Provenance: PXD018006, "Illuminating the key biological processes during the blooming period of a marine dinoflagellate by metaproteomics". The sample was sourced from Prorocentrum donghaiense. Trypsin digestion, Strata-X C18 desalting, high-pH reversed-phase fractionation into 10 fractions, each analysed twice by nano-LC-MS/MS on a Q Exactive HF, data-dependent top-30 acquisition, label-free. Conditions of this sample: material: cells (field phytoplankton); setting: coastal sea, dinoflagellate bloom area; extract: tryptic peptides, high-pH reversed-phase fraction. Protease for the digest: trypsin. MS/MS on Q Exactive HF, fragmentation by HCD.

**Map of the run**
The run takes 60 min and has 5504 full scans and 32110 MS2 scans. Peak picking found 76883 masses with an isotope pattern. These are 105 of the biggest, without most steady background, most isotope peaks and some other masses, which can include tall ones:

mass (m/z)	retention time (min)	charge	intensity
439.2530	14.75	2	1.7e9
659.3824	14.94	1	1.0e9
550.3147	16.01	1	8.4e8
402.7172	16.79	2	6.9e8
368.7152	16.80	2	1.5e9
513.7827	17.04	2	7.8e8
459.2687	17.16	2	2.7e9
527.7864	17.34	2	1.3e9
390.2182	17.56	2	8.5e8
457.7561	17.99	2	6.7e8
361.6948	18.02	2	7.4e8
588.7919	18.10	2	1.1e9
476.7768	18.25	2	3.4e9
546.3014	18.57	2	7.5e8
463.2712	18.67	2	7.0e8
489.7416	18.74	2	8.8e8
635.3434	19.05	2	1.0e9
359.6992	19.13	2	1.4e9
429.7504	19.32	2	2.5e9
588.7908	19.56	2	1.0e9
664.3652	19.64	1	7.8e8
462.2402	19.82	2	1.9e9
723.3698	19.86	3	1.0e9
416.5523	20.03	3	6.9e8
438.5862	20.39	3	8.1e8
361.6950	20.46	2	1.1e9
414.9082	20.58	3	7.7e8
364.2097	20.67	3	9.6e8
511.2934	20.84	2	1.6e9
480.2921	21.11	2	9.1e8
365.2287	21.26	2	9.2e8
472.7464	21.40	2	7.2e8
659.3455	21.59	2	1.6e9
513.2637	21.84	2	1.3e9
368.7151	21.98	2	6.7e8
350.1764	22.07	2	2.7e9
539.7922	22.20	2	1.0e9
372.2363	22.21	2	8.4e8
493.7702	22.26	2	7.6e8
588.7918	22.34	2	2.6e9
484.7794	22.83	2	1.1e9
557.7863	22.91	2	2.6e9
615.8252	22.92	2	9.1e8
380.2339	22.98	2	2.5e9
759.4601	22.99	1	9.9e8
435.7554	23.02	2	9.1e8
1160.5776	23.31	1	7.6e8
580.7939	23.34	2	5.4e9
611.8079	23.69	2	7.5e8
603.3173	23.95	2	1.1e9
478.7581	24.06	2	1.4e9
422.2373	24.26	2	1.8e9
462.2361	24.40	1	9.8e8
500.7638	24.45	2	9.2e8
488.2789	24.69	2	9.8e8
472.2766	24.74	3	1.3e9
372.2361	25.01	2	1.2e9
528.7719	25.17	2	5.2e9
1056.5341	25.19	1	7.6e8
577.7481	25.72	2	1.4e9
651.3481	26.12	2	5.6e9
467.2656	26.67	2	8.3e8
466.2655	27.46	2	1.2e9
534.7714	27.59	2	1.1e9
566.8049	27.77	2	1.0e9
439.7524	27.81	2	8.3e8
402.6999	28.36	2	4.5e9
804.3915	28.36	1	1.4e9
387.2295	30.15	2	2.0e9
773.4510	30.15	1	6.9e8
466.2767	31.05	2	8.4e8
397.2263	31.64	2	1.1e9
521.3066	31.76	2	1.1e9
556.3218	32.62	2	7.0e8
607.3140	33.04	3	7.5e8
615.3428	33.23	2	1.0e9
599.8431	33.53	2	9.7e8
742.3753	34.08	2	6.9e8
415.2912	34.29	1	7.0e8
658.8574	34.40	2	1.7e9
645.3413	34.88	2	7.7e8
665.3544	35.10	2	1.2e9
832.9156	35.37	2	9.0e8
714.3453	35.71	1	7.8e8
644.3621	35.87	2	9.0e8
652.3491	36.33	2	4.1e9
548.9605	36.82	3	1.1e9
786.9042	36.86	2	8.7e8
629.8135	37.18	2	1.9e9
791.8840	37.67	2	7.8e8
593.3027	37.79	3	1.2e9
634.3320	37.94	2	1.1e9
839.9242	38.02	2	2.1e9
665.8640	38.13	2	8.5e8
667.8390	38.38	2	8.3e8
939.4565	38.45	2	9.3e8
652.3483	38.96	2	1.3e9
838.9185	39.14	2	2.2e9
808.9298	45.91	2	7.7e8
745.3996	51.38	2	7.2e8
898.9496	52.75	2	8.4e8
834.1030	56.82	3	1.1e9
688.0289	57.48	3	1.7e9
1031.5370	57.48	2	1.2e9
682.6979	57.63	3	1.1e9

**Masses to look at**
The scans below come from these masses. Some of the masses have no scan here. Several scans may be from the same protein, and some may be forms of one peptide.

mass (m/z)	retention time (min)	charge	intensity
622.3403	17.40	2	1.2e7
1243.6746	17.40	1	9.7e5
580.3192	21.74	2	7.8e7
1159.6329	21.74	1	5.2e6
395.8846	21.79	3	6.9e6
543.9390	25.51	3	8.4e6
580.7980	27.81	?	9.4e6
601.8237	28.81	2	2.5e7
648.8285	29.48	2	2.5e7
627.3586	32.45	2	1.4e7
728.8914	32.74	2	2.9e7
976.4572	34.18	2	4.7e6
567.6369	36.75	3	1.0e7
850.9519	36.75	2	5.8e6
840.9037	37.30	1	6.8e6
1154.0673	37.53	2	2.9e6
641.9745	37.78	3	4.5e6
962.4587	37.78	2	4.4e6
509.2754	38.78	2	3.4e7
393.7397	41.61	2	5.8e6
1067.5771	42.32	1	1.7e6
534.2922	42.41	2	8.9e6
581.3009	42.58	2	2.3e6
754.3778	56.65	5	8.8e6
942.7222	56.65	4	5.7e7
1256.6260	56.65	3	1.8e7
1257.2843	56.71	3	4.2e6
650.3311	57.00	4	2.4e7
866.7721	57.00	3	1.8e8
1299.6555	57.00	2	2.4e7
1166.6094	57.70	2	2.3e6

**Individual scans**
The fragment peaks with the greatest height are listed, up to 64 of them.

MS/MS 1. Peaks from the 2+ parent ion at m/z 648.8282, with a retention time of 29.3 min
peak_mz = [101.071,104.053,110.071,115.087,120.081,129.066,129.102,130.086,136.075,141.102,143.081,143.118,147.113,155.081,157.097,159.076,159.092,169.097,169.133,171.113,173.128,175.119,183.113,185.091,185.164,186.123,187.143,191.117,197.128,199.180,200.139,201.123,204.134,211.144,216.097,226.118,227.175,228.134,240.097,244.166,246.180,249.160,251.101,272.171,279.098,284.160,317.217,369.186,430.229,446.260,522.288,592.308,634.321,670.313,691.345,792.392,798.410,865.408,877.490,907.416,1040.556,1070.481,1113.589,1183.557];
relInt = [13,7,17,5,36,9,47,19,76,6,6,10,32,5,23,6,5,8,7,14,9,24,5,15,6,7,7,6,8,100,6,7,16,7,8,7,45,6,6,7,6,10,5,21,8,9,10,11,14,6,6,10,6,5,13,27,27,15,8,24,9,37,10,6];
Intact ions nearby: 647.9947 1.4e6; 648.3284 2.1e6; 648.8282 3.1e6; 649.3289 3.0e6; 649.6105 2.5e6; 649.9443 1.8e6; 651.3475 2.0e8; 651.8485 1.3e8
Suggested sequence: ILYDTGGMEAVK [almost certain, 99%]
Protein: J domain-containing protein (PCOR1329_LOCUS2361, A0ABN9PF13, Prorocentrum cordatum)
Fragment assignments: 147.113 [y1]; 246.180 [y2]; 317.217 [y3]; 446.260 [y4]; 634.321 [y6]; 691.345 [y7]; 792.392 [y8]; 907.416 [y9]; 1070.481 [y10]; 1183.557 [y11]; 227.175 [b2]; 129.102 [y1-H2O]; 130.086 [y1-NH3]; 199.180 [a2]; 143.118 [int. AV-CO]; 159.076 [int. TG]; 171.113 [int. AV]; 216.097 [int. TGG]; 251.101 [int. YD-CO]; 279.098 [int. YD]; 104.053 [imm M]; 136.075 [imm Y]

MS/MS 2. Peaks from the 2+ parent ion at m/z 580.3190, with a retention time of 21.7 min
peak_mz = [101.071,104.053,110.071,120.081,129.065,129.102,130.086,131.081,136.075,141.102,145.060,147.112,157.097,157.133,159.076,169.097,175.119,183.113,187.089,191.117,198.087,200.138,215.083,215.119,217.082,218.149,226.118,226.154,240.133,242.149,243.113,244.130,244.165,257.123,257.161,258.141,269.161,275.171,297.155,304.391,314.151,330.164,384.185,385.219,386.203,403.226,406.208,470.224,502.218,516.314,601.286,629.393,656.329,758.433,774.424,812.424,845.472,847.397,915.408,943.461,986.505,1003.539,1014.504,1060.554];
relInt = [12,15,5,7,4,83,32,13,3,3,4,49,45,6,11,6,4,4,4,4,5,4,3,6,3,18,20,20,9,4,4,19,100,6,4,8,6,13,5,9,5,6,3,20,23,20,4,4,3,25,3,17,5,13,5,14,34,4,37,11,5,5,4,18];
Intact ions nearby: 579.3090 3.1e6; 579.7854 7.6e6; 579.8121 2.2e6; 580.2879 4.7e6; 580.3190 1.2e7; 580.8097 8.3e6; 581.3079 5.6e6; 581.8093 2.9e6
Suggested sequence: VGSASELIQQK [almost certain, 99%]
Protein: RNA helicase (PCOR1329_LOCUS44222, A0ABN9U1S2, Prorocentrum cordatum)
Fragment assignments: 147.112 [y1]; 275.171 [y2]; 403.226 [y3]; 516.314 [y4]; 629.393 [y5]; 758.433 [y6]; 845.472 [y7]; 1003.539 [y9]; 1060.554 [y10]; 157.097 [b2]; 244.130 [b3]; 130.086 [y1-NH3]; 257.161 [y2-H2O]; 258.141 [y2-NH3]; 385.219 [y3-H2O]; 386.203 [y3-NH3]; 986.505 [y9-NH3]; 226.118 [b3-H2O]; 297.155 [b4-H2O]; 384.185 [b5-H2O]; 129.102 [a2]; 131.081 [int. SA-CO]; 145.060 [int. GS]; 159.076 [int. SA]; 217.082 [int. SE]; 242.149 [int. IQ]; 257.123 [int. QQ]; 330.164 [int. SEL]; 101.071 [imm Q]

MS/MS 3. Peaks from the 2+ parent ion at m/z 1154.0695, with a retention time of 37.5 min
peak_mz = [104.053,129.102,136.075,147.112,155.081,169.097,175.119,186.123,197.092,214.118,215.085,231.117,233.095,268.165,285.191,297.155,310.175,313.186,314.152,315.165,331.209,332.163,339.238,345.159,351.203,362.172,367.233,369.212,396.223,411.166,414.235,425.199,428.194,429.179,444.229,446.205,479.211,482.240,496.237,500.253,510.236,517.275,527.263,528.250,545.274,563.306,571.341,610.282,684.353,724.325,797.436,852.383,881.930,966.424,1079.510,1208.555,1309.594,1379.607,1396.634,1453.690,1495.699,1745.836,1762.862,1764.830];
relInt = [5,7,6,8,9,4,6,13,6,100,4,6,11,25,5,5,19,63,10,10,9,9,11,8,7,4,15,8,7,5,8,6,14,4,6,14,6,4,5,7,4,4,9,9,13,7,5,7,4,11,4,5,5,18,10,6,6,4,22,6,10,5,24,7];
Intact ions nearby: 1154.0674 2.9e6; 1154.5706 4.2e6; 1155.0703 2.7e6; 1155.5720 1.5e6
Suggested sequence: VNVMTPGLVSTEINQNNADYK [almost certain, 99%]
Protein: Protochlorophyllide reductase (PCOR1329_LOCUS4307, A0ABN9PMW8, Prorocentrum cordatum)
Fragment assignments: 147.112 [y1]; 310.175 [y2]; 425.199 [y3]; 496.237 [y4]; 610.282 [y5]; 724.325 [y6]; 852.383 [y7]; 966.424 [y8]; 1079.510 [y9]; 1208.555 [y10]; 1309.594 [y11]; 1396.634 [y12]; 1495.699 [y13]; 1762.862 [y16]; 881.930 [y16 2+]; 214.118 [b2]; 313.186 [b3]; 444.229 [b4]; 545.274 [b5]; 129.102 [y1-H2O]; 479.211 [y4-NH3]; 1379.607 [y12-NH3]; 1745.836 [y16-NH3]; 197.092 [b2-NH3]; 527.263 [b5-H2O]; 528.250 [b5-NH3]; 186.123 [a2]; 285.191 [a3]; 155.081 [int. PG]; 215.085 [int. MT-H2O]; 231.117 [int. VM]; 233.095 [int. MT]; 268.165 [int. PGL]; 314.152 [int. VMT-H2O]; 332.163 [int. VMT]; 345.159 [int. NVM]; 367.233 [int. PGLV]; 369.212 [int. TPGL]; 446.205 [int. NVMT]; 104.053 [imm M]; 136.075 [imm Y]

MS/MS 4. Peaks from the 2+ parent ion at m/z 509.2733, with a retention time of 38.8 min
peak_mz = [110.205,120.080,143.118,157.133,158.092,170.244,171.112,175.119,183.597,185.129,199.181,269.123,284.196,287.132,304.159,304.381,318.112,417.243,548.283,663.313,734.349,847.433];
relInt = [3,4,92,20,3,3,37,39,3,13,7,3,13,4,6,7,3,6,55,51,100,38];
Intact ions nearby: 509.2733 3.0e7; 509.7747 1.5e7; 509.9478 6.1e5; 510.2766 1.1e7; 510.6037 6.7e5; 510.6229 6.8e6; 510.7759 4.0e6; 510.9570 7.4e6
Suggested sequence: no peptide assigned

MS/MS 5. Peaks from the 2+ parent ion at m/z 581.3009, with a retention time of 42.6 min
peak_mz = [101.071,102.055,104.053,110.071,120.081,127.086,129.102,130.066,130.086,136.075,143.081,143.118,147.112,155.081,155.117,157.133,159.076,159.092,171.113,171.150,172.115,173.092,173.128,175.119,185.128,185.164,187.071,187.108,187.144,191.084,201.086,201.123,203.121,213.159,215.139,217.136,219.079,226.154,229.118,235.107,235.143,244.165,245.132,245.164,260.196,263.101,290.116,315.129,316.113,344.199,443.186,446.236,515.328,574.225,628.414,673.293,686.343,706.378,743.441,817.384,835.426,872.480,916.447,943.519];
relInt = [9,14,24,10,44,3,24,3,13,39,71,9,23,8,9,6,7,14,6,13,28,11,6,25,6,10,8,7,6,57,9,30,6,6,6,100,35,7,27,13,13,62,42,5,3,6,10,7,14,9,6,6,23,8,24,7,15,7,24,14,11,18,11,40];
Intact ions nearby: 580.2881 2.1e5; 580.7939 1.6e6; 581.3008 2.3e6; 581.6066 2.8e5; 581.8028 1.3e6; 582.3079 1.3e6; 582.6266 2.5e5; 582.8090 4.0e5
Suggested sequence: SMAEDLGGLLR [almost certain, 99%]
Protein: Phospholipase B-like (PCOR1329_LOCUS8598, A0ABN9Q3Z1, Prorocentrum cordatum)
Fragment assignments: 175.119 [y1]; 515.328 [y5]; 628.414 [y6]; 743.441 [y7]; 872.480 [y8]; 943.519 [y9]; 219.079 [b2]; 290.116 [b3]; 191.084 [a2]; 316.113 [int. AED]; 102.055 [imm E]; 104.053 [imm M]

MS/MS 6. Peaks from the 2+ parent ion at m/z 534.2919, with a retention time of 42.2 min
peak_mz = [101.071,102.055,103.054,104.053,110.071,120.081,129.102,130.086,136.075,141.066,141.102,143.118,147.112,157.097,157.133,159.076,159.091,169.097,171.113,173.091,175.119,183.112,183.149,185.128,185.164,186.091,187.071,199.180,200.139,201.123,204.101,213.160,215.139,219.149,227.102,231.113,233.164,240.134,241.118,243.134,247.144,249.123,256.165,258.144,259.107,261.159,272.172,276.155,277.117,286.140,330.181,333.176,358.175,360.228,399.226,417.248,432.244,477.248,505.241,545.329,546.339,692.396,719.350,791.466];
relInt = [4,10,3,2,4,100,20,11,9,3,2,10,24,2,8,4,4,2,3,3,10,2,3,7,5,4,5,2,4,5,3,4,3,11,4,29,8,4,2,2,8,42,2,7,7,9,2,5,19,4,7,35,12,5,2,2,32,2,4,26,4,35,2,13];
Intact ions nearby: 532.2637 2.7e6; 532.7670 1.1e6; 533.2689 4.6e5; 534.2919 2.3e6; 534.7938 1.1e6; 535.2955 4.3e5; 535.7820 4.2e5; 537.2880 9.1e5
Suggested sequence: EFVFLVGEK [almost certain, 99%]
Protein: Uncharacterized protein (PCOR1329_LOCUS62465, A0ABN9W287, Prorocentrum cordatum)
Fragment assignments: 147.112 [y1]; 276.155 [y2]; 333.176 [y3]; 432.244 [y4]; 545.329 [y5]; 692.396 [y6]; 791.466 [y7]; 277.117 [b2]; 129.102 [y1-H2O]; 130.086 [y1-NH3]; 258.144 [y2-H2O]; 259.107 [b2-H2O]; 358.175 [b3-H2O]; 505.241 [b4-H2O]; 102.055 [a1]; 249.123 [a2]; 157.097 [int. VG]; 159.076 [int. GE-CO]; 185.164 [int. LV-CO]; 187.071 [int. GE]; 213.160 [int. LV]; 219.149 [int. FV-CO]; 233.164 [int. FL-CO]; 247.144 [int. FV]; 261.159 [int. FL]; 286.140 [int. VGE]; 360.228 [int. VFL]; 399.226 [int. LVGE]; 417.248 [int. FLVG]; 120.081 [imm F]

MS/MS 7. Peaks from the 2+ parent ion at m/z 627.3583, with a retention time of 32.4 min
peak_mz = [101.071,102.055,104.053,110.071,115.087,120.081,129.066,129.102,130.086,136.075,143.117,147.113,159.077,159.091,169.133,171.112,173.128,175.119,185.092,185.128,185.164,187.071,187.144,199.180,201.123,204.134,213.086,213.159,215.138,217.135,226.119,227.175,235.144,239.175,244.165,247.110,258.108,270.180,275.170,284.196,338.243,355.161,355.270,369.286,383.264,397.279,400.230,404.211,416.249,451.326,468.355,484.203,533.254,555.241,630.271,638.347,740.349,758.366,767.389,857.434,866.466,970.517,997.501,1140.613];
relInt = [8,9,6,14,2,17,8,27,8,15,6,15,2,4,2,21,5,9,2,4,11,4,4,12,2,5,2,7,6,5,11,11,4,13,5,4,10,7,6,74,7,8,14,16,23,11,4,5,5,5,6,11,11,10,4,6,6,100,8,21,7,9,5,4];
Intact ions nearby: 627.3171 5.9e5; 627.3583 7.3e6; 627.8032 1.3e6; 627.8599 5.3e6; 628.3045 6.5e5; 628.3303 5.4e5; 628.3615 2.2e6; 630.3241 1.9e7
Suggested sequence: IGLLVPQEEAGK [almost certain, 99%]
Protein: K Homology domain-containing protein (PCOR1329_LOCUS46935, A0ABN9UCT8, Prorocentrum cordatum)
Fragment assignments: 147.113 [y1]; 204.134 [y2]; 275.170 [y3]; 404.211 [y4]; 533.254 [y5]; 758.366 [y7]; 857.434 [y8]; 970.517 [y9]; 1140.613 [y11]; 171.112 [b2]; 284.196 [b3]; 397.279 [b4]; 129.102 [y1-H2O]; 130.086 [y1-NH3]; 740.349 [y7-H2O]; 143.117 [a2]; 369.286 [a4]; 129.066 [int. AG]; 185.164 [int. LV-CO]; 199.180 [int. LL-CO]; 213.159 [int. LV]; 226.119 [int. PQ]; 227.175 [int. LL]; 258.108 [int. QE]; 355.161 [int. PQE]; 383.264 [int. GLLV]; 484.203 [int. PQEE]; 555.241 [int. PQEEA]; 101.071 [imm Q]; 102.055 [imm E]

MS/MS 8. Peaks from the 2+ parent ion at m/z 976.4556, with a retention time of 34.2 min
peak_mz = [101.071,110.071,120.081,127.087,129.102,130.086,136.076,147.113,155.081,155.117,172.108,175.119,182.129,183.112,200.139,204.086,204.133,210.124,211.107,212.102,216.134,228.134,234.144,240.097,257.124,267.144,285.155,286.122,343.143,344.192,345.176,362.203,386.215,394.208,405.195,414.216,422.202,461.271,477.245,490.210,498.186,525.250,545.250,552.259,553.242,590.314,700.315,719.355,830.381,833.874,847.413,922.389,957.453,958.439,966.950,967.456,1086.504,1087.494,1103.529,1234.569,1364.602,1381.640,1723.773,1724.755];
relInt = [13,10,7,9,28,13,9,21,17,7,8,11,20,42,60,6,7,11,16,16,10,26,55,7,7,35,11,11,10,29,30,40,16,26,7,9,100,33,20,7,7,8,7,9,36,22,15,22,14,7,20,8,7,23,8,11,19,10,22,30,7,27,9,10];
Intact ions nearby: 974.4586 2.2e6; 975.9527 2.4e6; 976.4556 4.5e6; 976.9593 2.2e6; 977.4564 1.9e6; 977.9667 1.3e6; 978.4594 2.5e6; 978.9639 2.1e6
Suggested sequence: QVGPGMFMQQQEEVQSK with an M+1 precursor [almost certain, 99%]
Protein: J domain-containing protein (PCOR1329_LOCUS2361, A0ABN9PF13, Prorocentrum cordatum)
Fragment assignments: 147.113 [y1]; 234.144 [y2]; 362.203 [y3]; 461.271 [y4]; 590.314 [y5]; 719.355 [y6]; 847.413 [y7]; 1103.529 [y9]; 1234.569 [y10]; 1381.640 [y11]; 833.874 [y14 2+]; 1723.773 [y15]; 228.134 [b2]; 285.155 [b3]; 129.102 [y1-H2O]; 130.086 [y1-NH3]; 216.134 [y2-H2O]; 344.192 [y3-H2O]; 345.176 [y3-NH3]; 957.453 [y8-H2O]; 1364.602 [y11-NH3]; 210.124 [b2-H2O]; 211.107 [b2-NH3]; 267.144 [b3-H2O]; 422.202 [b5-NH3]; 552.259 [b6-H2O]; 553.242 [b6-NH3]; 700.315 [b7-NH3]; 101.071 [a1]; 200.139 [a2]; 966.950 [prec-H2O 2+]; 127.087 [int. GP-CO]; 155.081 [int. GP]; 212.102 [int. GPG]; 257.124 [int. QQ]; 286.122 [int. PGM]; 343.143 [int. GPGM]; 120.081 [imm F]; 967.456 [prec-H2O 2+ M+1]

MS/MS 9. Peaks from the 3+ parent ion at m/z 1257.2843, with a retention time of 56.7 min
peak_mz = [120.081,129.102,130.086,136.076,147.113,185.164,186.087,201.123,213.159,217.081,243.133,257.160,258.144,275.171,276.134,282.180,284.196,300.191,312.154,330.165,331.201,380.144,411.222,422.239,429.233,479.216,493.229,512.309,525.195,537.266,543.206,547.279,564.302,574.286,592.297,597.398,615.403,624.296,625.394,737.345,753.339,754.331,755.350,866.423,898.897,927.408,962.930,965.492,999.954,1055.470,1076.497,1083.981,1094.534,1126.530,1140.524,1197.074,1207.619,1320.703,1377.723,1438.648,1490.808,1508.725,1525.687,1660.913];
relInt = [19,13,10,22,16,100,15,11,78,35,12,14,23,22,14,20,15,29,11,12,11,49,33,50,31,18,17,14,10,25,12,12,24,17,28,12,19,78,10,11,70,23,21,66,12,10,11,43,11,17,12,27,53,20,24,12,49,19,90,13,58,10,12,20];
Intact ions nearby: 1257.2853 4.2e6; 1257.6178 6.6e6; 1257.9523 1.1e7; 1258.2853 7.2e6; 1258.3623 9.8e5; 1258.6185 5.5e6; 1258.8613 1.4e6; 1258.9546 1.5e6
Suggested sequence: VLTEYYASDKEHSAAEGAGQ[Deamidated]GIIGLLEVIESDFQK with an M+1 precursor [about even, 45%] or VLTEYYASDKEHSAAEGAGQGIIGLLEVIESDFQK with an M+2 precursor [about even, 40%]
Either deamidation, or the instrument picked a heavier isotope.
Protein: Uncharacterized protein (PCOR1329_LOCUS39564, A0ABN9TIY2, Prorocentrum cordatum)
Fragment assignments, taking the likeliest candidate: 147.113 [y1]; 275.171 [y2]; 422.239 [y3]; 537.266 [y4]; 624.296 [y5]; 753.339 [y6]; 866.423 [y7]; 965.492 [y8]; 1094.534 [y9]; 1207.619 [y10]; 1320.703 [y11]; 1377.723 [y12]; 1490.808 [y13]; 1660.913 [y15]; 213.159 [b2]; 129.102 [y1-H2O]; 130.086 [y1-NH3]; 257.160 [y2-H2O]; 258.144 [y2-NH3]; 185.164 [a2]; 186.087 [int. GAG]; 217.081 [int. ES]; 243.133 [int. LE]; 276.134 [int. FQ]; 284.196 [int. GII]; 312.154 [int. IES-H2O]; 330.165 [int. IES]; 429.233 [int. VIES]; 120.081 [imm F]; 136.076 [imm Y]

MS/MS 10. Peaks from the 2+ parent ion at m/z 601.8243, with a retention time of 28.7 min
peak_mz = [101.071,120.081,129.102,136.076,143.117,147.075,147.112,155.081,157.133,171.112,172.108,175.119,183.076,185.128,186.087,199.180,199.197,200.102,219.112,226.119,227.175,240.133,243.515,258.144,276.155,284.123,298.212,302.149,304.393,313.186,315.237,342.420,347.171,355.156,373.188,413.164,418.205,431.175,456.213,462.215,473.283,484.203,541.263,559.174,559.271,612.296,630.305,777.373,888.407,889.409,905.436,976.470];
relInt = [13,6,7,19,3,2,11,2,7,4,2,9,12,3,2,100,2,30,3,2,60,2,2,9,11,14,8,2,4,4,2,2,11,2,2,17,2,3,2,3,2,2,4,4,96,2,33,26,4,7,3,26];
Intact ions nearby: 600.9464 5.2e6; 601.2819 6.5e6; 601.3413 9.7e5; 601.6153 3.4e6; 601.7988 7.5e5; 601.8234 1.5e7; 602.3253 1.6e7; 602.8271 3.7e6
Suggested sequence: LLAQFAPGEEK [almost certain, 99%]
Protein: magnesium chelatase (PCOR1329_LOCUS71058, A0ABN9WVW0, Prorocentrum cordatum)
Fragment assignments: 147.112 [y1]; 276.155 [y2]; 462.215 [y4]; 559.271 [y5]; 630.305 [y6]; 777.373 [y7]; 905.436 [y8]; 976.470 [y9]; 227.175 [b2]; 298.212 [b3]; 129.102 [y1-H2O]; 258.144 [y2-H2O]; 541.263 [y5-H2O]; 612.296 [y6-H2O]; 888.407 [y8-NH3]; 199.180 [a2]; 155.081 [int. PG]; 157.133 [int. LA-CO]; 172.108 [int. AQ-CO]; 185.128 [int. LA]; 200.102 [int. AQ]; 219.112 [int. FA]; 226.119 [int. APG]; 284.123 [int. PGE]; 313.186 [int. LAQ]; 347.171 [int. AQF]; 373.188 [int. FAPG]; 413.164 [int. PGEE]; 418.205 [int. AQFA]; 101.071 [imm Q]; 120.081 [imm F]

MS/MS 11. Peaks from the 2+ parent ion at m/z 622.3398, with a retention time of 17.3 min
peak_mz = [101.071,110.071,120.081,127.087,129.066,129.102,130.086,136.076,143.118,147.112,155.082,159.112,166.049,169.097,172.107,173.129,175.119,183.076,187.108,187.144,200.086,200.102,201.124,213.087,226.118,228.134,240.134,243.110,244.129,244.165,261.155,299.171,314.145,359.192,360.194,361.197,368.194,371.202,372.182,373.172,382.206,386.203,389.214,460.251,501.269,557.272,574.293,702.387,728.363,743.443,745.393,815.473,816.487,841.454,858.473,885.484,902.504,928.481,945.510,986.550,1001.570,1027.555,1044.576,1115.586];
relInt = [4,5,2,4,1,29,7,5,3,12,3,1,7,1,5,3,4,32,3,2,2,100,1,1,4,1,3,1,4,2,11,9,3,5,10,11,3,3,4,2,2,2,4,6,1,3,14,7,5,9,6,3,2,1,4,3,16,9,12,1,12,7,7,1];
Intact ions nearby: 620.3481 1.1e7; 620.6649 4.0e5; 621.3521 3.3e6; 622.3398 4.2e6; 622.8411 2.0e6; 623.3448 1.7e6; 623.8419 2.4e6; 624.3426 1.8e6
Suggested sequence: AQVSLK[Carbamyl]NAQNK [highly likely, 90%]
Protein: Uncharacterized protein (PCOR1329_LOCUS39564, A0ABN9TIY2, Prorocentrum cordatum)
Fragment assignments: 147.112 [y1]; 261.155 [y2]; 389.214 [y3]; 460.251 [y4]; 574.293 [y5]; 745.393 [y6]; 858.473 [y7]; 945.510 [y8]; 1044.576 [y9]; 200.102 [b2]; 299.171 [b3]; 386.203 [b4]; 129.102 [y1-H2O]; 130.086 [y1-NH3]; 244.129 [y2-NH3]; 371.202 [y3-H2O]; 557.272 [y5-NH3]; 728.363 [y6-NH3]; 841.454 [y7-NH3]; 928.481 [y8-NH3]; 1027.555 [y9-NH3]; 183.076 [b2-NH3]; 368.194 [b4-H2O]; 172.107 [a2]; 159.112 [int. VS-CO]; 169.097 [int. VS-H2O]; 173.129 [int. SL-CO]; 187.108 [int. VS]; 201.124 [int. SL]; 228.134 [int. QV]; 243.110 [int. QN]; 314.145 [int. NAQ]; 101.071 [imm Q]

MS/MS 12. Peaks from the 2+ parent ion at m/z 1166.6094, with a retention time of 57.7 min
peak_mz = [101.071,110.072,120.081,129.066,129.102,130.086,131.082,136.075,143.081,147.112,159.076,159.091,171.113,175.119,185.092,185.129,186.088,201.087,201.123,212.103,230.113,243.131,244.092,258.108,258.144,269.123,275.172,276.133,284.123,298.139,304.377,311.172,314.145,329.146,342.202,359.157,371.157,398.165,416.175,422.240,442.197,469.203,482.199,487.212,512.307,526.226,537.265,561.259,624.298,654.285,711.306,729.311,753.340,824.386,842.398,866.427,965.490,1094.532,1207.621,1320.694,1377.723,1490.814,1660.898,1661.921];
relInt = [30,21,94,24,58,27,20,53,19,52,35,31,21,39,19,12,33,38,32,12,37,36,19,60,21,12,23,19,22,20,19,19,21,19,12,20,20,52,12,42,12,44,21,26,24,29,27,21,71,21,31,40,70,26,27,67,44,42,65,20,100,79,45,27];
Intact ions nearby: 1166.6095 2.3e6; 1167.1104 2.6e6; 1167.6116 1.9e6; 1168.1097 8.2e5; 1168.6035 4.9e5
Suggested sequence: SAAEGAGQGIIGLLEVIESDFQK [almost certain, 99%]
Protein: Uncharacterized protein (PCOR1329_LOCUS39564, A0ABN9TIY2, Prorocentrum cordatum)
Fragment assignments: 147.112 [y1]; 275.172 [y2]; 422.240 [y3]; 537.265 [y4]; 624.298 [y5]; 753.340 [y6]; 866.427 [y7]; 965.490 [y8]; 1094.532 [y9]; 1207.621 [y10]; 1320.694 [y11]; 1377.723 [y12]; 1490.814 [y13]; 1660.898 [y15]; 159.076 [b2]; 230.113 [b3]; 359.157 [b4]; 416.175 [b5]; 487.212 [b6]; 729.311 [b9]; 842.398 [b10]; 129.102 [y1-H2O]; 130.086 [y1-NH3]; 258.144 [y2-NH3]; 212.103 [b3-H2O]; 398.165 [b5-H2O]; 469.203 [b6-H2O]; 526.226 [b7-H2O]; 654.285 [b8-H2O]; 711.306 [b9-H2O]; 824.386 [b10-H2O]; 131.082 [a2]; 129.066 [int. GA]; 143.081 [int. AA]; 171.113 [int. GI]; 186.088 [int. GQ]; 201.087 [int. AE]; 243.131 [int. LE]; 258.108 [int. AEG]; 276.133 [int. FQ]; 314.145 [int. GAGQ]; 329.146 [int. AAEG]; 342.202 [int. LEV]; 101.071 [imm Q]; 120.081 [imm F]

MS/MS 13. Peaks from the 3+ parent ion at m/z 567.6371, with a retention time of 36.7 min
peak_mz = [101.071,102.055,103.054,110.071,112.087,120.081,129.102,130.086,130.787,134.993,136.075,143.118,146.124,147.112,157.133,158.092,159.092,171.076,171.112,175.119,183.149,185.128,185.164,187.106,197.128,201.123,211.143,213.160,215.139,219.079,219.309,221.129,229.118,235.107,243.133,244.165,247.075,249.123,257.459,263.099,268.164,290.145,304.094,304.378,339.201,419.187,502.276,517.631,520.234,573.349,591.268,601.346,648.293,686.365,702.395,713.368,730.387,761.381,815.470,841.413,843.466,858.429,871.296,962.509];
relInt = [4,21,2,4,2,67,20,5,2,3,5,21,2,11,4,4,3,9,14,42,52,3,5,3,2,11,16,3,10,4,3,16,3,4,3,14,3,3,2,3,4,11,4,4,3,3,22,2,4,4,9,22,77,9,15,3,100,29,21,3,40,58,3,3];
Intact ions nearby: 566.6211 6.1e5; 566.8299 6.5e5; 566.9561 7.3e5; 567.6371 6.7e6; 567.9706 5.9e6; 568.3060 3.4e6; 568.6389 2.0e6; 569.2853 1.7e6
Suggested sequence: RTPFVELPLGATEDR [almost certain, 99%]
Protein: magnesium chelatase (PCOR1329_LOCUS71058, A0ABN9WVW0, Prorocentrum cordatum)
Fragment assignments: 175.119 [y1]; 290.145 [y2]; 419.187 [y3]; 520.234 [y4]; 591.268 [y5]; 648.293 [y6]; 761.381 [y7]; 858.429 [y8]; 502.276 [b4]; 601.346 [b5]; 730.387 [b6]; 843.466 [b7]; 158.092 [y1-NH3]; 573.349 [a5]; 702.395 [a6]; 815.470 [a7]; 143.118 [int. LG-CO]; 171.112 [int. LG]; 183.149 [int. LP-CO]; 201.123 [int. VE-CO]; 211.143 [int. LP]; 215.139 [int. EL-CO]; 229.118 [int. VE]; 243.133 [int. EL]; 268.164 [int. PLG]; 339.201 [int. PLGA]; 102.055 [imm E]; 112.087 [imm R-NH3]; 120.081 [imm F]

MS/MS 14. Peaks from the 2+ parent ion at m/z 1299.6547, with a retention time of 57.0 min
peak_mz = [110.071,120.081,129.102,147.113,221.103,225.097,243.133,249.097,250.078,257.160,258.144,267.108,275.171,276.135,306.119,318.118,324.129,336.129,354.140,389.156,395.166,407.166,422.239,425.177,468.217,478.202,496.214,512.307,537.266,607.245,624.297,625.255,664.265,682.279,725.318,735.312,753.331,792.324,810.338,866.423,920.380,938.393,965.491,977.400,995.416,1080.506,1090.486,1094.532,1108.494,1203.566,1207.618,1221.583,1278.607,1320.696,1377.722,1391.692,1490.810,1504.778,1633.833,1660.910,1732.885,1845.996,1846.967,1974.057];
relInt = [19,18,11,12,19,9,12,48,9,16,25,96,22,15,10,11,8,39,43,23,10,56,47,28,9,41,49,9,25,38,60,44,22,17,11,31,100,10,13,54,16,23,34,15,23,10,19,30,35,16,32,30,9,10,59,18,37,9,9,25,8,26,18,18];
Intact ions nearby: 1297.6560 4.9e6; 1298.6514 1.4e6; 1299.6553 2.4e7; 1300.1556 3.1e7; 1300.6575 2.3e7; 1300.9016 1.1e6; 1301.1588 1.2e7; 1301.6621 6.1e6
Compared with scan 12, the neutral mass is about 266.09 Da heavier. Recurring here: that scan's y7, y8, y9, y10, y11, y12, y13 and y15. Shifted by that mass: scan 12's b2 to 425.177 (b4 here), b3 to 496.214 (b5 here), b4 to 625.255 (b6 here), b5 to 682.279 (b7 here), b9 to 995.416 (b11 here).
Suggested sequence: EHSAAEGAGQGIIGLLEVIESDFQK [almost certain, 99%]
Protein: Uncharacterized protein (PCOR1329_LOCUS39564, A0ABN9TIY2, Prorocentrum cordatum)
Fragment assignments: 147.113 [y1]; 275.171 [y2]; 422.239 [y3]; 537.266 [y4]; 624.297 [y5]; 866.423 [y7]; 965.491 [y8]; 1094.532 [y9]; 1207.618 [y10]; 1320.696 [y11]; 1377.722 [y12]; 1490.810 [y13]; 1660.910 [y15]; 1974.057 [y19]; 267.108 [b2]; 354.140 [b3]; 425.177 [b4]; 496.214 [b5]; 625.255 [b6]; 682.279 [b7]; 810.338 [b9]; 938.393 [b10]; 995.416 [b11]; 1108.494 [b12]; 1221.583 [b13]; 1278.607 [b14]; 1391.692 [b15]; 1504.778 [b16]; 1732.885 [b18]; 129.102 [y1-H2O]; 257.160 [y2-H2O]; 258.144 [y2-NH3]; 249.097 [b2-H2O]; 336.129 [b3-H2O]; 407.166 [b4-H2O]; 478.202 [b5-H2O]; 607.245 [b6-H2O]; 664.265 [b7-H2O]; 792.324 [b9-H2O]; 920.380 [b10-H2O]; 977.400 [b11-H2O]; 1090.486 [b12-H2O]; 1203.566 [b13-H2O]; 468.217 [a5]; 1080.506 [a12]; 225.097 [int. HS]; 243.133 [int. LE]; 276.135 [int. FQ]; 110.071 [imm H]; 120.081 [imm F]

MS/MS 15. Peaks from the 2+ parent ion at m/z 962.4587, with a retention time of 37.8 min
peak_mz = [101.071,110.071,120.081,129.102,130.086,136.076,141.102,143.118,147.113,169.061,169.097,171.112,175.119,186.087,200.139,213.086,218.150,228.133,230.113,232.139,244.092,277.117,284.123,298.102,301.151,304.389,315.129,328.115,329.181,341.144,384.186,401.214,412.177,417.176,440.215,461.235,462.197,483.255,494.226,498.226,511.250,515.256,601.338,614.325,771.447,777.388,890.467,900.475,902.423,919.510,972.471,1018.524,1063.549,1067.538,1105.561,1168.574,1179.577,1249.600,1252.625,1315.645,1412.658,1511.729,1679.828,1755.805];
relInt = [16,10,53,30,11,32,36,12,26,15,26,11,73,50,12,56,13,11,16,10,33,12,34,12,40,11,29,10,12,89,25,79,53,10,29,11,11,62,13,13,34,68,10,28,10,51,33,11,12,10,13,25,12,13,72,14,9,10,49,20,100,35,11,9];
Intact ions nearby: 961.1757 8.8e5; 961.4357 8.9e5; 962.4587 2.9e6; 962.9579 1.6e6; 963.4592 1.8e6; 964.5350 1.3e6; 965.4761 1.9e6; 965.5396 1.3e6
Suggested sequence: GQEFFFTSDKYLDQAK [almost certain, 99%]
Protein: Uncharacterized protein (PCOR1329_LOCUS62465, A0ABN9W287, Prorocentrum cordatum)
Fragment assignments: 147.113 [y1]; 218.150 [y2]; 461.235 [y4]; 1067.538 [y9]; 1168.574 [y10]; 1315.645 [y11]; 186.087 [b2]; 315.129 [b3]; 462.197 [b4]; 129.102 [y1-H2O]; 130.086 [y1-NH3]; 200.139 [y2-H2O]; 329.181 [y3-NH3]; 169.061 [b2-NH3]; 298.102 [b3-NH3]; 101.071 [imm Q]; 120.081 [imm F]; 136.076 [imm Y]

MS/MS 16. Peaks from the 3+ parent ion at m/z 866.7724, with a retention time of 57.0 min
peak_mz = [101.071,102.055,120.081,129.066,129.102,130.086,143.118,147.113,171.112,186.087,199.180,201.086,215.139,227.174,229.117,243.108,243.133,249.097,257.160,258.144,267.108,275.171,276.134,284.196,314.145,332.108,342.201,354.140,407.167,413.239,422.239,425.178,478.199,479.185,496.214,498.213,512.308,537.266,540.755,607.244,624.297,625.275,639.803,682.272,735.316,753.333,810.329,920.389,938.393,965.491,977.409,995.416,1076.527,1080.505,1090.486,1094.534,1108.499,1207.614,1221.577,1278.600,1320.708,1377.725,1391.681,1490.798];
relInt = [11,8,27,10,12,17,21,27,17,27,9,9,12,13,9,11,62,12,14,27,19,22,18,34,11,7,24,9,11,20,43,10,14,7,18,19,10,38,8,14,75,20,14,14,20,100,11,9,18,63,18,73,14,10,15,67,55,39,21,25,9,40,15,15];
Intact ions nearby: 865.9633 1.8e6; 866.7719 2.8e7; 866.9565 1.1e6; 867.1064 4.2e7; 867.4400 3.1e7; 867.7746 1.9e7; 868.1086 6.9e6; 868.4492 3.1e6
The same neutral mass as scan 14, in a different charge state and at about the same time. Shared peaks include scan 14's y4, y5, y8, y9, y10, y11, y12 and y13.
Suggested sequence: EHSAAEGAGQGIIGLLEVIESDFQK [almost certain, 99%]
Protein: Uncharacterized protein (PCOR1329_LOCUS39564, A0ABN9TIY2, Prorocentrum cordatum)
Fragment assignments: 147.113 [y1]; 275.171 [y2]; 422.239 [y3]; 537.266 [y4]; 624.297 [y5]; 753.333 [y6]; 965.491 [y8]; 1094.534 [y9]; 1207.614 [y10]; 1320.708 [y11]; 1377.725 [y12]; 1490.798 [y13]; 267.108 [b2]; 354.140 [b3]; 425.178 [b4]; 496.214 [b5]; 682.272 [b7]; 810.329 [b9]; 938.393 [b10]; 995.416 [b11]; 498.213 [b11 2+]; 1108.499 [b12]; 1221.577 [b13]; 1278.600 [b14]; 639.803 [b14 2+]; 1391.681 [b15]; 129.102 [y1-H2O]; 130.086 [y1-NH3]; 257.160 [y2-H2O]; 258.144 [y2-NH3]; 1076.527 [y9-H2O]; 249.097 [b2-H2O]; 407.167 [b4-H2O]; 478.199 [b5-H2O]; 607.244 [b6-H2O]; 920.389 [b10-H2O]; 977.409 [b11-H2O]; 1090.486 [b12-H2O]; 102.055 [a1]; 1080.505 [a12]; 129.066 [int. GA]; 143.118 [int. GI-CO]; 171.112 [int. GI]; 186.087 [int. GQ]; 199.180 [int. II-CO]; 201.086 [int. AE]; 215.139 [int. LE-CO]; 227.174 [int. II]; 229.117 [int. EV]; 243.108 [int. GQG]; 243.133 [int. LE]; 276.134 [int. FQ]; 284.196 [int. GII]; 314.145 [int. GAGQ]; 332.108 [int. ESD]; 342.201 [int. LEV]; 413.239 [int. GLLE]; 101.071 [imm Q]; 120.081 [imm F]

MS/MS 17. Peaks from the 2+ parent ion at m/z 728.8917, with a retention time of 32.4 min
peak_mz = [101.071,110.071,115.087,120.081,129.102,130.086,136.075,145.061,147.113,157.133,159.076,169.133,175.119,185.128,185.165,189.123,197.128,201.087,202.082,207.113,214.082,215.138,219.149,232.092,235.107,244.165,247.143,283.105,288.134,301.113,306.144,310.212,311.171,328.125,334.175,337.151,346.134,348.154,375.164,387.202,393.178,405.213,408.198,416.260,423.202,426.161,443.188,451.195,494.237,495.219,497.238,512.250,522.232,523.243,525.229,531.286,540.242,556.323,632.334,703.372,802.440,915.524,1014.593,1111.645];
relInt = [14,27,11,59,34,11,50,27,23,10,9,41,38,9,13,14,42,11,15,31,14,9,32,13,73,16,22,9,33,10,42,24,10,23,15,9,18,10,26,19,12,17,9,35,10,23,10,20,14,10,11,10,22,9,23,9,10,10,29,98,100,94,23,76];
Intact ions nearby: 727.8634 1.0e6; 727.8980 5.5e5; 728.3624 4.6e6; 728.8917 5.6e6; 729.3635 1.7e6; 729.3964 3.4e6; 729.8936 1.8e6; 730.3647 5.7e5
Suggested sequence: SGSNPVLVATDVAAR [almost certain, 99%]
Protein: RNA helicase (PCOR1329_LOCUS44222, A0ABN9U1S2, Prorocentrum cordatum)
Fragment assignments: 175.119 [y1]; 416.260 [y4]; 531.286 [y5]; 632.334 [y6]; 703.372 [y7]; 802.440 [y8]; 915.524 [y9]; 1014.593 [y10]; 1111.645 [y11]; 556.323 [y11 2+]; 145.061 [b2]; 232.092 [b3]; 346.134 [b4]; 443.188 [b5]; 214.082 [b3-H2O]; 328.125 [b4-H2O]; 426.161 [b5-NH3]; 525.229 [b6-NH3]; 169.133 [int. PV-CO]; 197.128 [int. PV]; 202.082 [int. SN]; 310.212 [int. PVL]; 311.171 [int. NPV]

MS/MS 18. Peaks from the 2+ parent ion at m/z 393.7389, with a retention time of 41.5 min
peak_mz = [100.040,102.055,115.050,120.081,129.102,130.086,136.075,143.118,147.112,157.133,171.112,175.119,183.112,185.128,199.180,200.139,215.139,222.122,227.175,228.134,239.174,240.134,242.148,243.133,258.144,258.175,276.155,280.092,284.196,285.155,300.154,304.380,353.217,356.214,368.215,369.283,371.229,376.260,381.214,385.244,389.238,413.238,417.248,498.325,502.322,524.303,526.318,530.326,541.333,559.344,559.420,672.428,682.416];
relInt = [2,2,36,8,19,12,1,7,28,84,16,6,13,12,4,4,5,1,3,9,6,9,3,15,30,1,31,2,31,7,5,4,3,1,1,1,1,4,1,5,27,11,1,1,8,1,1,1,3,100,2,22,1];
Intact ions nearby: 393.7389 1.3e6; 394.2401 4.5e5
Suggested sequence: [Carbamyl]-AIGILEK [about even, 50%] or [Carbamyl]-AIGLLEK [less likely, 35%]
I/L variants: identical fragment masses.
Protein: Uncharacterized protein (PCOR1329_LOCUS39564, A0ABN9TIY2, Prorocentrum cordatum)
Fragment assignments, taking the likeliest candidate: 147.112 [y1]; 276.155 [y2]; 389.238 [y3]; 502.322 [y4]; 559.344 [y5]; 672.428 [y6]; 115.050 [b1]; 228.134 [b2]; 285.155 [b3]; 129.102 [y1-H2O]; 130.086 [y1-NH3]; 258.144 [y2-H2O]; 371.229 [y3-H2O]; 541.333 [y5-H2O]; 200.139 [a2]; 143.118 [int. IG-CO]; 171.112 [int. IG]; 199.180 [int. IL-CO]; 215.139 [int. LE-CO]; 227.175 [int. IL]; 243.133 [int. LE]; 284.196 [int. IGI]; 356.214 [int. ILE]; 413.238 [int. GILE]; 102.055 [imm E]

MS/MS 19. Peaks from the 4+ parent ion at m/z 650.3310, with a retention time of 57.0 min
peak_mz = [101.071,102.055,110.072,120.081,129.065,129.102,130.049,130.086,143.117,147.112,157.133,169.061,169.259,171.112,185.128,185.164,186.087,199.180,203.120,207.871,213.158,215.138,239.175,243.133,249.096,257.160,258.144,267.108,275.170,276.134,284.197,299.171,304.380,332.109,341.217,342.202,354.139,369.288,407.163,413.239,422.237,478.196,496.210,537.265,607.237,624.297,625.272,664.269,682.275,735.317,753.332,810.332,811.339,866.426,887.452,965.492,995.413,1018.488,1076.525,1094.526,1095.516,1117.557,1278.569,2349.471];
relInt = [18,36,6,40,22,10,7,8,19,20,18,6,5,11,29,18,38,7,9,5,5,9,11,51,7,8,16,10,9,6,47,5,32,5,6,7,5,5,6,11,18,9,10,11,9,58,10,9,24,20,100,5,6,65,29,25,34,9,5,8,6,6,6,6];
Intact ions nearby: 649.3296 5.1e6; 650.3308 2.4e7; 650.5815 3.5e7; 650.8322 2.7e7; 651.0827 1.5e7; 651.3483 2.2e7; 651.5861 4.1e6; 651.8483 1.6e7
Same neutral mass as scan 14, in a different charge state and at about the same time. Shared peaks include that scan's y1, y2, y3, y4, y5, y7, y8 and y9.
Suggested sequence: EHSAAEGAGQGIIGLLEVIESDFQK [almost certain, 99%]
Protein: Uncharacterized protein (PCOR1329_LOCUS39564, A0ABN9TIY2, Prorocentrum cordatum)
Fragment assignments: 147.112 [y1]; 275.170 [y2]; 422.237 [y3]; 537.265 [y4]; 624.297 [y5]; 753.332 [y6]; 866.426 [y7]; 965.492 [y8]; 1094.526 [y9]; 267.108 [b2]; 354.139 [b3]; 496.210 [b5]; 682.275 [b7]; 810.332 [b9]; 995.413 [b11]; 129.102 [y1-H2O]; 130.086 [y1-NH3]; 257.160 [y2-H2O]; 258.144 [y2-NH3]; 1076.525 [y9-H2O]; 249.096 [b2-H2O]; 407.163 [b4-H2O]; 478.196 [b5-H2O]; 607.237 [b6-H2O]; 664.269 [b7-H2O]; 102.055 [a1]; 129.065 [int. GA]; 143.117 [int. GI-CO]; 171.112 [int. GI]; 185.164 [int. VI-CO]; 186.087 [int. GQ]; 213.158 [int. VI]; 215.138 [int. LE-CO]; 243.133 [int. LE]; 276.134 [int. FQ]; 284.197 [int. GII]; 299.171 [int. QGI]; 332.109 [int. ESD]; 341.217 [int. GIIG]; 342.202 [int. LEV]; 413.239 [int. GLLE]; 101.071 [imm Q]; 110.072 [imm H]; 120.081 [imm F]

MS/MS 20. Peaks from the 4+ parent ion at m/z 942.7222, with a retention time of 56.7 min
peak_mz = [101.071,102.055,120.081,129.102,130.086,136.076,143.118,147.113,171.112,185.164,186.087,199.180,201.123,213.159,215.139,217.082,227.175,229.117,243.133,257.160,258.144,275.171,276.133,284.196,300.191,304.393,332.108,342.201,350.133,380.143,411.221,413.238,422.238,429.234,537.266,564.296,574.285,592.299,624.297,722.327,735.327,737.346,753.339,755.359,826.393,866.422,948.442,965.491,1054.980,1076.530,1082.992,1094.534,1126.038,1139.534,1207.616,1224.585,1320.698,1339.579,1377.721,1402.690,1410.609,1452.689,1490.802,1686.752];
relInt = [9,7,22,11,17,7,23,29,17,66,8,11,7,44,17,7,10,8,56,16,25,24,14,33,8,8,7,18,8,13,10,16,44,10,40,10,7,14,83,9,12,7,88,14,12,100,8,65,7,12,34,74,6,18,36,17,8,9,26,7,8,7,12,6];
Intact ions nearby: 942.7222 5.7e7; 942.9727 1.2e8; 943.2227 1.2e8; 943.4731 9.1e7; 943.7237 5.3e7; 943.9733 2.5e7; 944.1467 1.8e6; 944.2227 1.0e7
Compared with scan 16, the neutral mass is about 1169.56 Da heavier. The peaks in common include that scan's y5, y6, y8, y9, y10, y11, y12 and y13. Moved by the same mass, divided by the ion's charge: scan 16's b11 2+ to 1082.992 (b21 2+ here), b14 2+ to 1224.585 (b24 2+ here).
Suggested sequence: VLTEYYASDKEHSAAEGAGQGIIGLLEVIESDFQK [highly likely, 90%]
Protein: Uncharacterized protein (PCOR1329_LOCUS39564, A0ABN9TIY2, Prorocentrum cordatum)
Fragment assignments: 147.113 [y1]; 275.171 [y2]; 422.238 [y3]; 537.266 [y4]; 624.297 [y5]; 753.339 [y6]; 866.422 [y7]; 965.491 [y8]; 1094.534 [y9]; 1207.616 [y10]; 1320.698 [y11]; 1377.721 [y12]; 1490.802 [y13]; 213.159 [b2]; 1082.992 [b21 2+]; 722.327 [b21 3+]; 1139.534 [b22 2+]; 1224.585 [b24 2+]; 129.102 [y1-H2O]; 130.086 [y1-NH3]; 257.160 [y2-H2O]; 258.144 [y2-NH3]; 735.327 [y6-H2O]; 1076.530 [y9-H2O]; 185.164 [a2]; 143.118 [int. GI-CO]; 171.112 [int. GI]; 186.087 [int. GQ]; 199.180 [int. II-CO]; 201.123 [int. EV-CO]; 215.139 [int. LT]; 217.082 [int. ES]; 227.175 [int. II]; 229.117 [int. EV]; 243.133 [int. LE]; 276.133 [int. FQ]; 284.196 [int. GII]; 332.108 [int. ESD]; 342.201 [int. LEV]; 350.133 [int. SDF]; 413.238 [int. GLLE]; 429.234 [int. VIES]; 101.071 [imm Q]; 102.055 [imm E]; 120.081 [imm F]; 136.076 [imm Y]

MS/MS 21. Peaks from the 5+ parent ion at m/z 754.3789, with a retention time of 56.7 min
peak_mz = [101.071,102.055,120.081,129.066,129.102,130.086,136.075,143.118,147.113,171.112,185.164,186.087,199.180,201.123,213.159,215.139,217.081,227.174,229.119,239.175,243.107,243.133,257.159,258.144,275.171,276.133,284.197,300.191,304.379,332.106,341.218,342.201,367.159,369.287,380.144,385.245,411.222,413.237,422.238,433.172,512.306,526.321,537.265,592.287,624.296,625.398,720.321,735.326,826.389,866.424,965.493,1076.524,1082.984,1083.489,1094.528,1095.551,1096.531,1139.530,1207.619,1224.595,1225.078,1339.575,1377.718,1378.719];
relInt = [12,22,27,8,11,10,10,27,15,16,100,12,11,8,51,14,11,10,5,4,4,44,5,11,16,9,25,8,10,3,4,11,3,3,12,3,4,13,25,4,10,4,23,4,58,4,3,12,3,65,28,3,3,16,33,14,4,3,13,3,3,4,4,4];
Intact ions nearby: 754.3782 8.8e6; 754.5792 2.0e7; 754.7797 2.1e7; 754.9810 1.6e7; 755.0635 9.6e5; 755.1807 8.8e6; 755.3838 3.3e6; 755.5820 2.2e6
Same neutral mass as scan 20, at another charge and at about the same time. Shared peaks include that scan's y3, y4, y5, y7, y8, y9, y10 and y12.
Suggested sequence: VLTEYYASDKEHSAAEGAGQGIIGLLEVIESDFQK [highly likely, 90%]
Protein: Uncharacterized protein (PCOR1329_LOCUS39564, A0ABN9TIY2, Prorocentrum cordatum)
Fragment assignments: 147.113 [y1]; 275.171 [y2]; 422.238 [y3]; 537.265 [y4]; 624.296 [y5]; 866.424 [y7]; 965.493 [y8]; 1094.528 [y9]; 1207.619 [y10]; 1377.718 [y12]; 213.159 [b2]; 1082.984 [b21 2+]; 1139.530 [b22 2+]; 1224.595 [b24 2+]; 129.102 [y1-H2O]; 130.086 [y1-NH3]; 257.159 [y2-H2O]; 258.144 [y2-NH3]; 735.326 [y6-H2O]; 1076.524 [y9-H2O]; 185.164 [a2]; 129.066 [int. GA]; 143.118 [int. GI-CO]; 171.112 [int. GI]; 186.087 [int. GQ]; 199.180 [int. II-CO]; 201.123 [int. EV-CO]; 215.139 [int. LT]; 217.081 [int. ES]; 227.174 [int. II]; 229.119 [int. EV]; 243.107 [int. GQG]; 243.133 [int. LE]; 276.133 [int. FQ]; 284.197 [int. GII]; 332.106 [int. ESD]; 341.218 [int. GIIG]; 342.201 [int. LEV]; 413.237 [int. GLLE]; 101.071 [imm Q]; 102.055 [imm E]; 120.081 [imm F]; 136.075 [imm Y]; 1378.719 [y12 M+1]

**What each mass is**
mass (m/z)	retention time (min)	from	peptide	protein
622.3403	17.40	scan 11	AQVSLK[Carbamyl]NAQNK	Uncharacterized protein (A0ABN9TIY2)
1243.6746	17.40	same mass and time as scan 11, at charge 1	AQVSLK[Carbamyl]NAQNK	Uncharacterized protein (A0ABN9TIY2)
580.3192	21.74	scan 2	VGSASELIQQK	RNA helicase (A0ABN9U1S2)
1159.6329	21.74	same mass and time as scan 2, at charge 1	VGSASELIQQK	RNA helicase (A0ABN9U1S2)
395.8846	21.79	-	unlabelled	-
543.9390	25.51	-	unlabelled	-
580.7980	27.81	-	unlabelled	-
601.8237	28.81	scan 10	LLAQFAPGEEK	magnesium chelatase (A0ABN9WVW0)
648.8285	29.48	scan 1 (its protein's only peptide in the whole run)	ILYDTGGMEAVK	J domain-containing protein (A0ABN9PF13) (rests on one peptide)
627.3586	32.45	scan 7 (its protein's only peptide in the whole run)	IGLLVPQEEAGK	K Homology domain-containing protein (A0ABN9UCT8) (rests on one peptide)
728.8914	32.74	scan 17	SGSNPVLVATDVAAR	RNA helicase (A0ABN9U1S2)
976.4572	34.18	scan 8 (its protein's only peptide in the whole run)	QVGPGMFMQQQEEVQSK with an M+1 precursor	J domain-containing protein (A0ABN9PF13) (rests on one peptide)
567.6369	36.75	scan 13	RTPFVELPLGATEDR	magnesium chelatase (A0ABN9WVW0)
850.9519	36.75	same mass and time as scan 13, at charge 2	RTPFVELPLGATEDR	magnesium chelatase (A0ABN9WVW0)
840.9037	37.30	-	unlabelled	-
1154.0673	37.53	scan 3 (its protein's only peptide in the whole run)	VNVMTPGLVSTEINQNNADYK	Protochlorophyllide reductase (A0ABN9PMW8) (rests on one peptide)
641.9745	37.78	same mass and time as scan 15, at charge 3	GQEFFFTSDKYLDQAK	Uncharacterized protein (A0ABN9W287)
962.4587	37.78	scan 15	GQEFFFTSDKYLDQAK	Uncharacterized protein (A0ABN9W287)
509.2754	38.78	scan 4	unlabelled	-
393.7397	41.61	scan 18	[Carbamyl]-AIGILEK (I or L uncertain)	Uncharacterized protein (A0ABN9TIY2)
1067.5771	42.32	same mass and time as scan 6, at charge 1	EFVFLVGEK	Uncharacterized protein (A0ABN9W287)
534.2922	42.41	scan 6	EFVFLVGEK	Uncharacterized protein (A0ABN9W287)
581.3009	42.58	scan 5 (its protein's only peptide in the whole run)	SMAEDLGGLLR	Phospholipase B-like (A0ABN9Q3Z1) (rests on one peptide)
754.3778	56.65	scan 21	VLTEYYASDKEHSAAEGAGQGIIGLLEVIESDFQK	Uncharacterized protein (A0ABN9TIY2)
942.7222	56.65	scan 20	VLTEYYASDKEHSAAEGAGQGIIGLLEVIESDFQK	Uncharacterized protein (A0ABN9TIY2)
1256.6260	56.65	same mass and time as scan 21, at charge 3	VLTEYYASDKEHSAAEGAGQGIIGLLEVIESDFQK	Uncharacterized protein (A0ABN9TIY2)
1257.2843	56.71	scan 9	VLTEYYASDKEHSAAEGAGQ[Deamidated]GIIGLLEVIESDFQK with an M+1 precursor (uncertain)	Uncharacterized protein (A0ABN9TIY2)
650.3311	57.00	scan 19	EHSAAEGAGQGIIGLLEVIESDFQK	Uncharacterized protein (A0ABN9TIY2)
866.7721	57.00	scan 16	EHSAAEGAGQGIIGLLEVIESDFQK	Uncharacterized protein (A0ABN9TIY2)
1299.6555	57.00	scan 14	EHSAAEGAGQGIIGLLEVIESDFQK	Uncharacterized protein (A0ABN9TIY2)
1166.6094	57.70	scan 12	SAAEGAGQGIIGLLEVIESDFQK	Uncharacterized protein (A0ABN9TIY2)

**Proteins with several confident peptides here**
- Scans 1 and 8: 2 peptides of J domain-containing protein (PCOR1329_LOCUS2361, A0ABN9PF13, Prorocentrum cordatum). These scans cover residues 245-256 and 324-340 of its 492 residues.
- Scans 2 and 17: 2 peptides of RNA helicase (PCOR1329_LOCUS44222, A0ABN9U1S2, Prorocentrum cordatum). These scans cover residues 257-267 and 340-354 of its 407 residues.
- Scans 6 and 15: 2 peptides of Uncharacterized protein (PCOR1329_LOCUS62465, A0ABN9W287, Prorocentrum cordatum). These scans cover residues 128-152 of its 540 residues.
- Scans 9, 11, 12, 14, 16, 18, 19, 20 and 21: 5 peptides of Uncharacterized protein (PCOR1329_LOCUS39564, A0ABN9TIY2, Prorocentrum cordatum). These scans cover residues 270-276, 353-363 and 643-677 of its 1245 residues.
- Scans 10 and 13: 2 peptides of magnesium chelatase (PCOR1329_LOCUS71058, A0ABN9WVW0, Prorocentrum cordatum). These scans cover residues 17-31 and 155-165 of its 290 residues.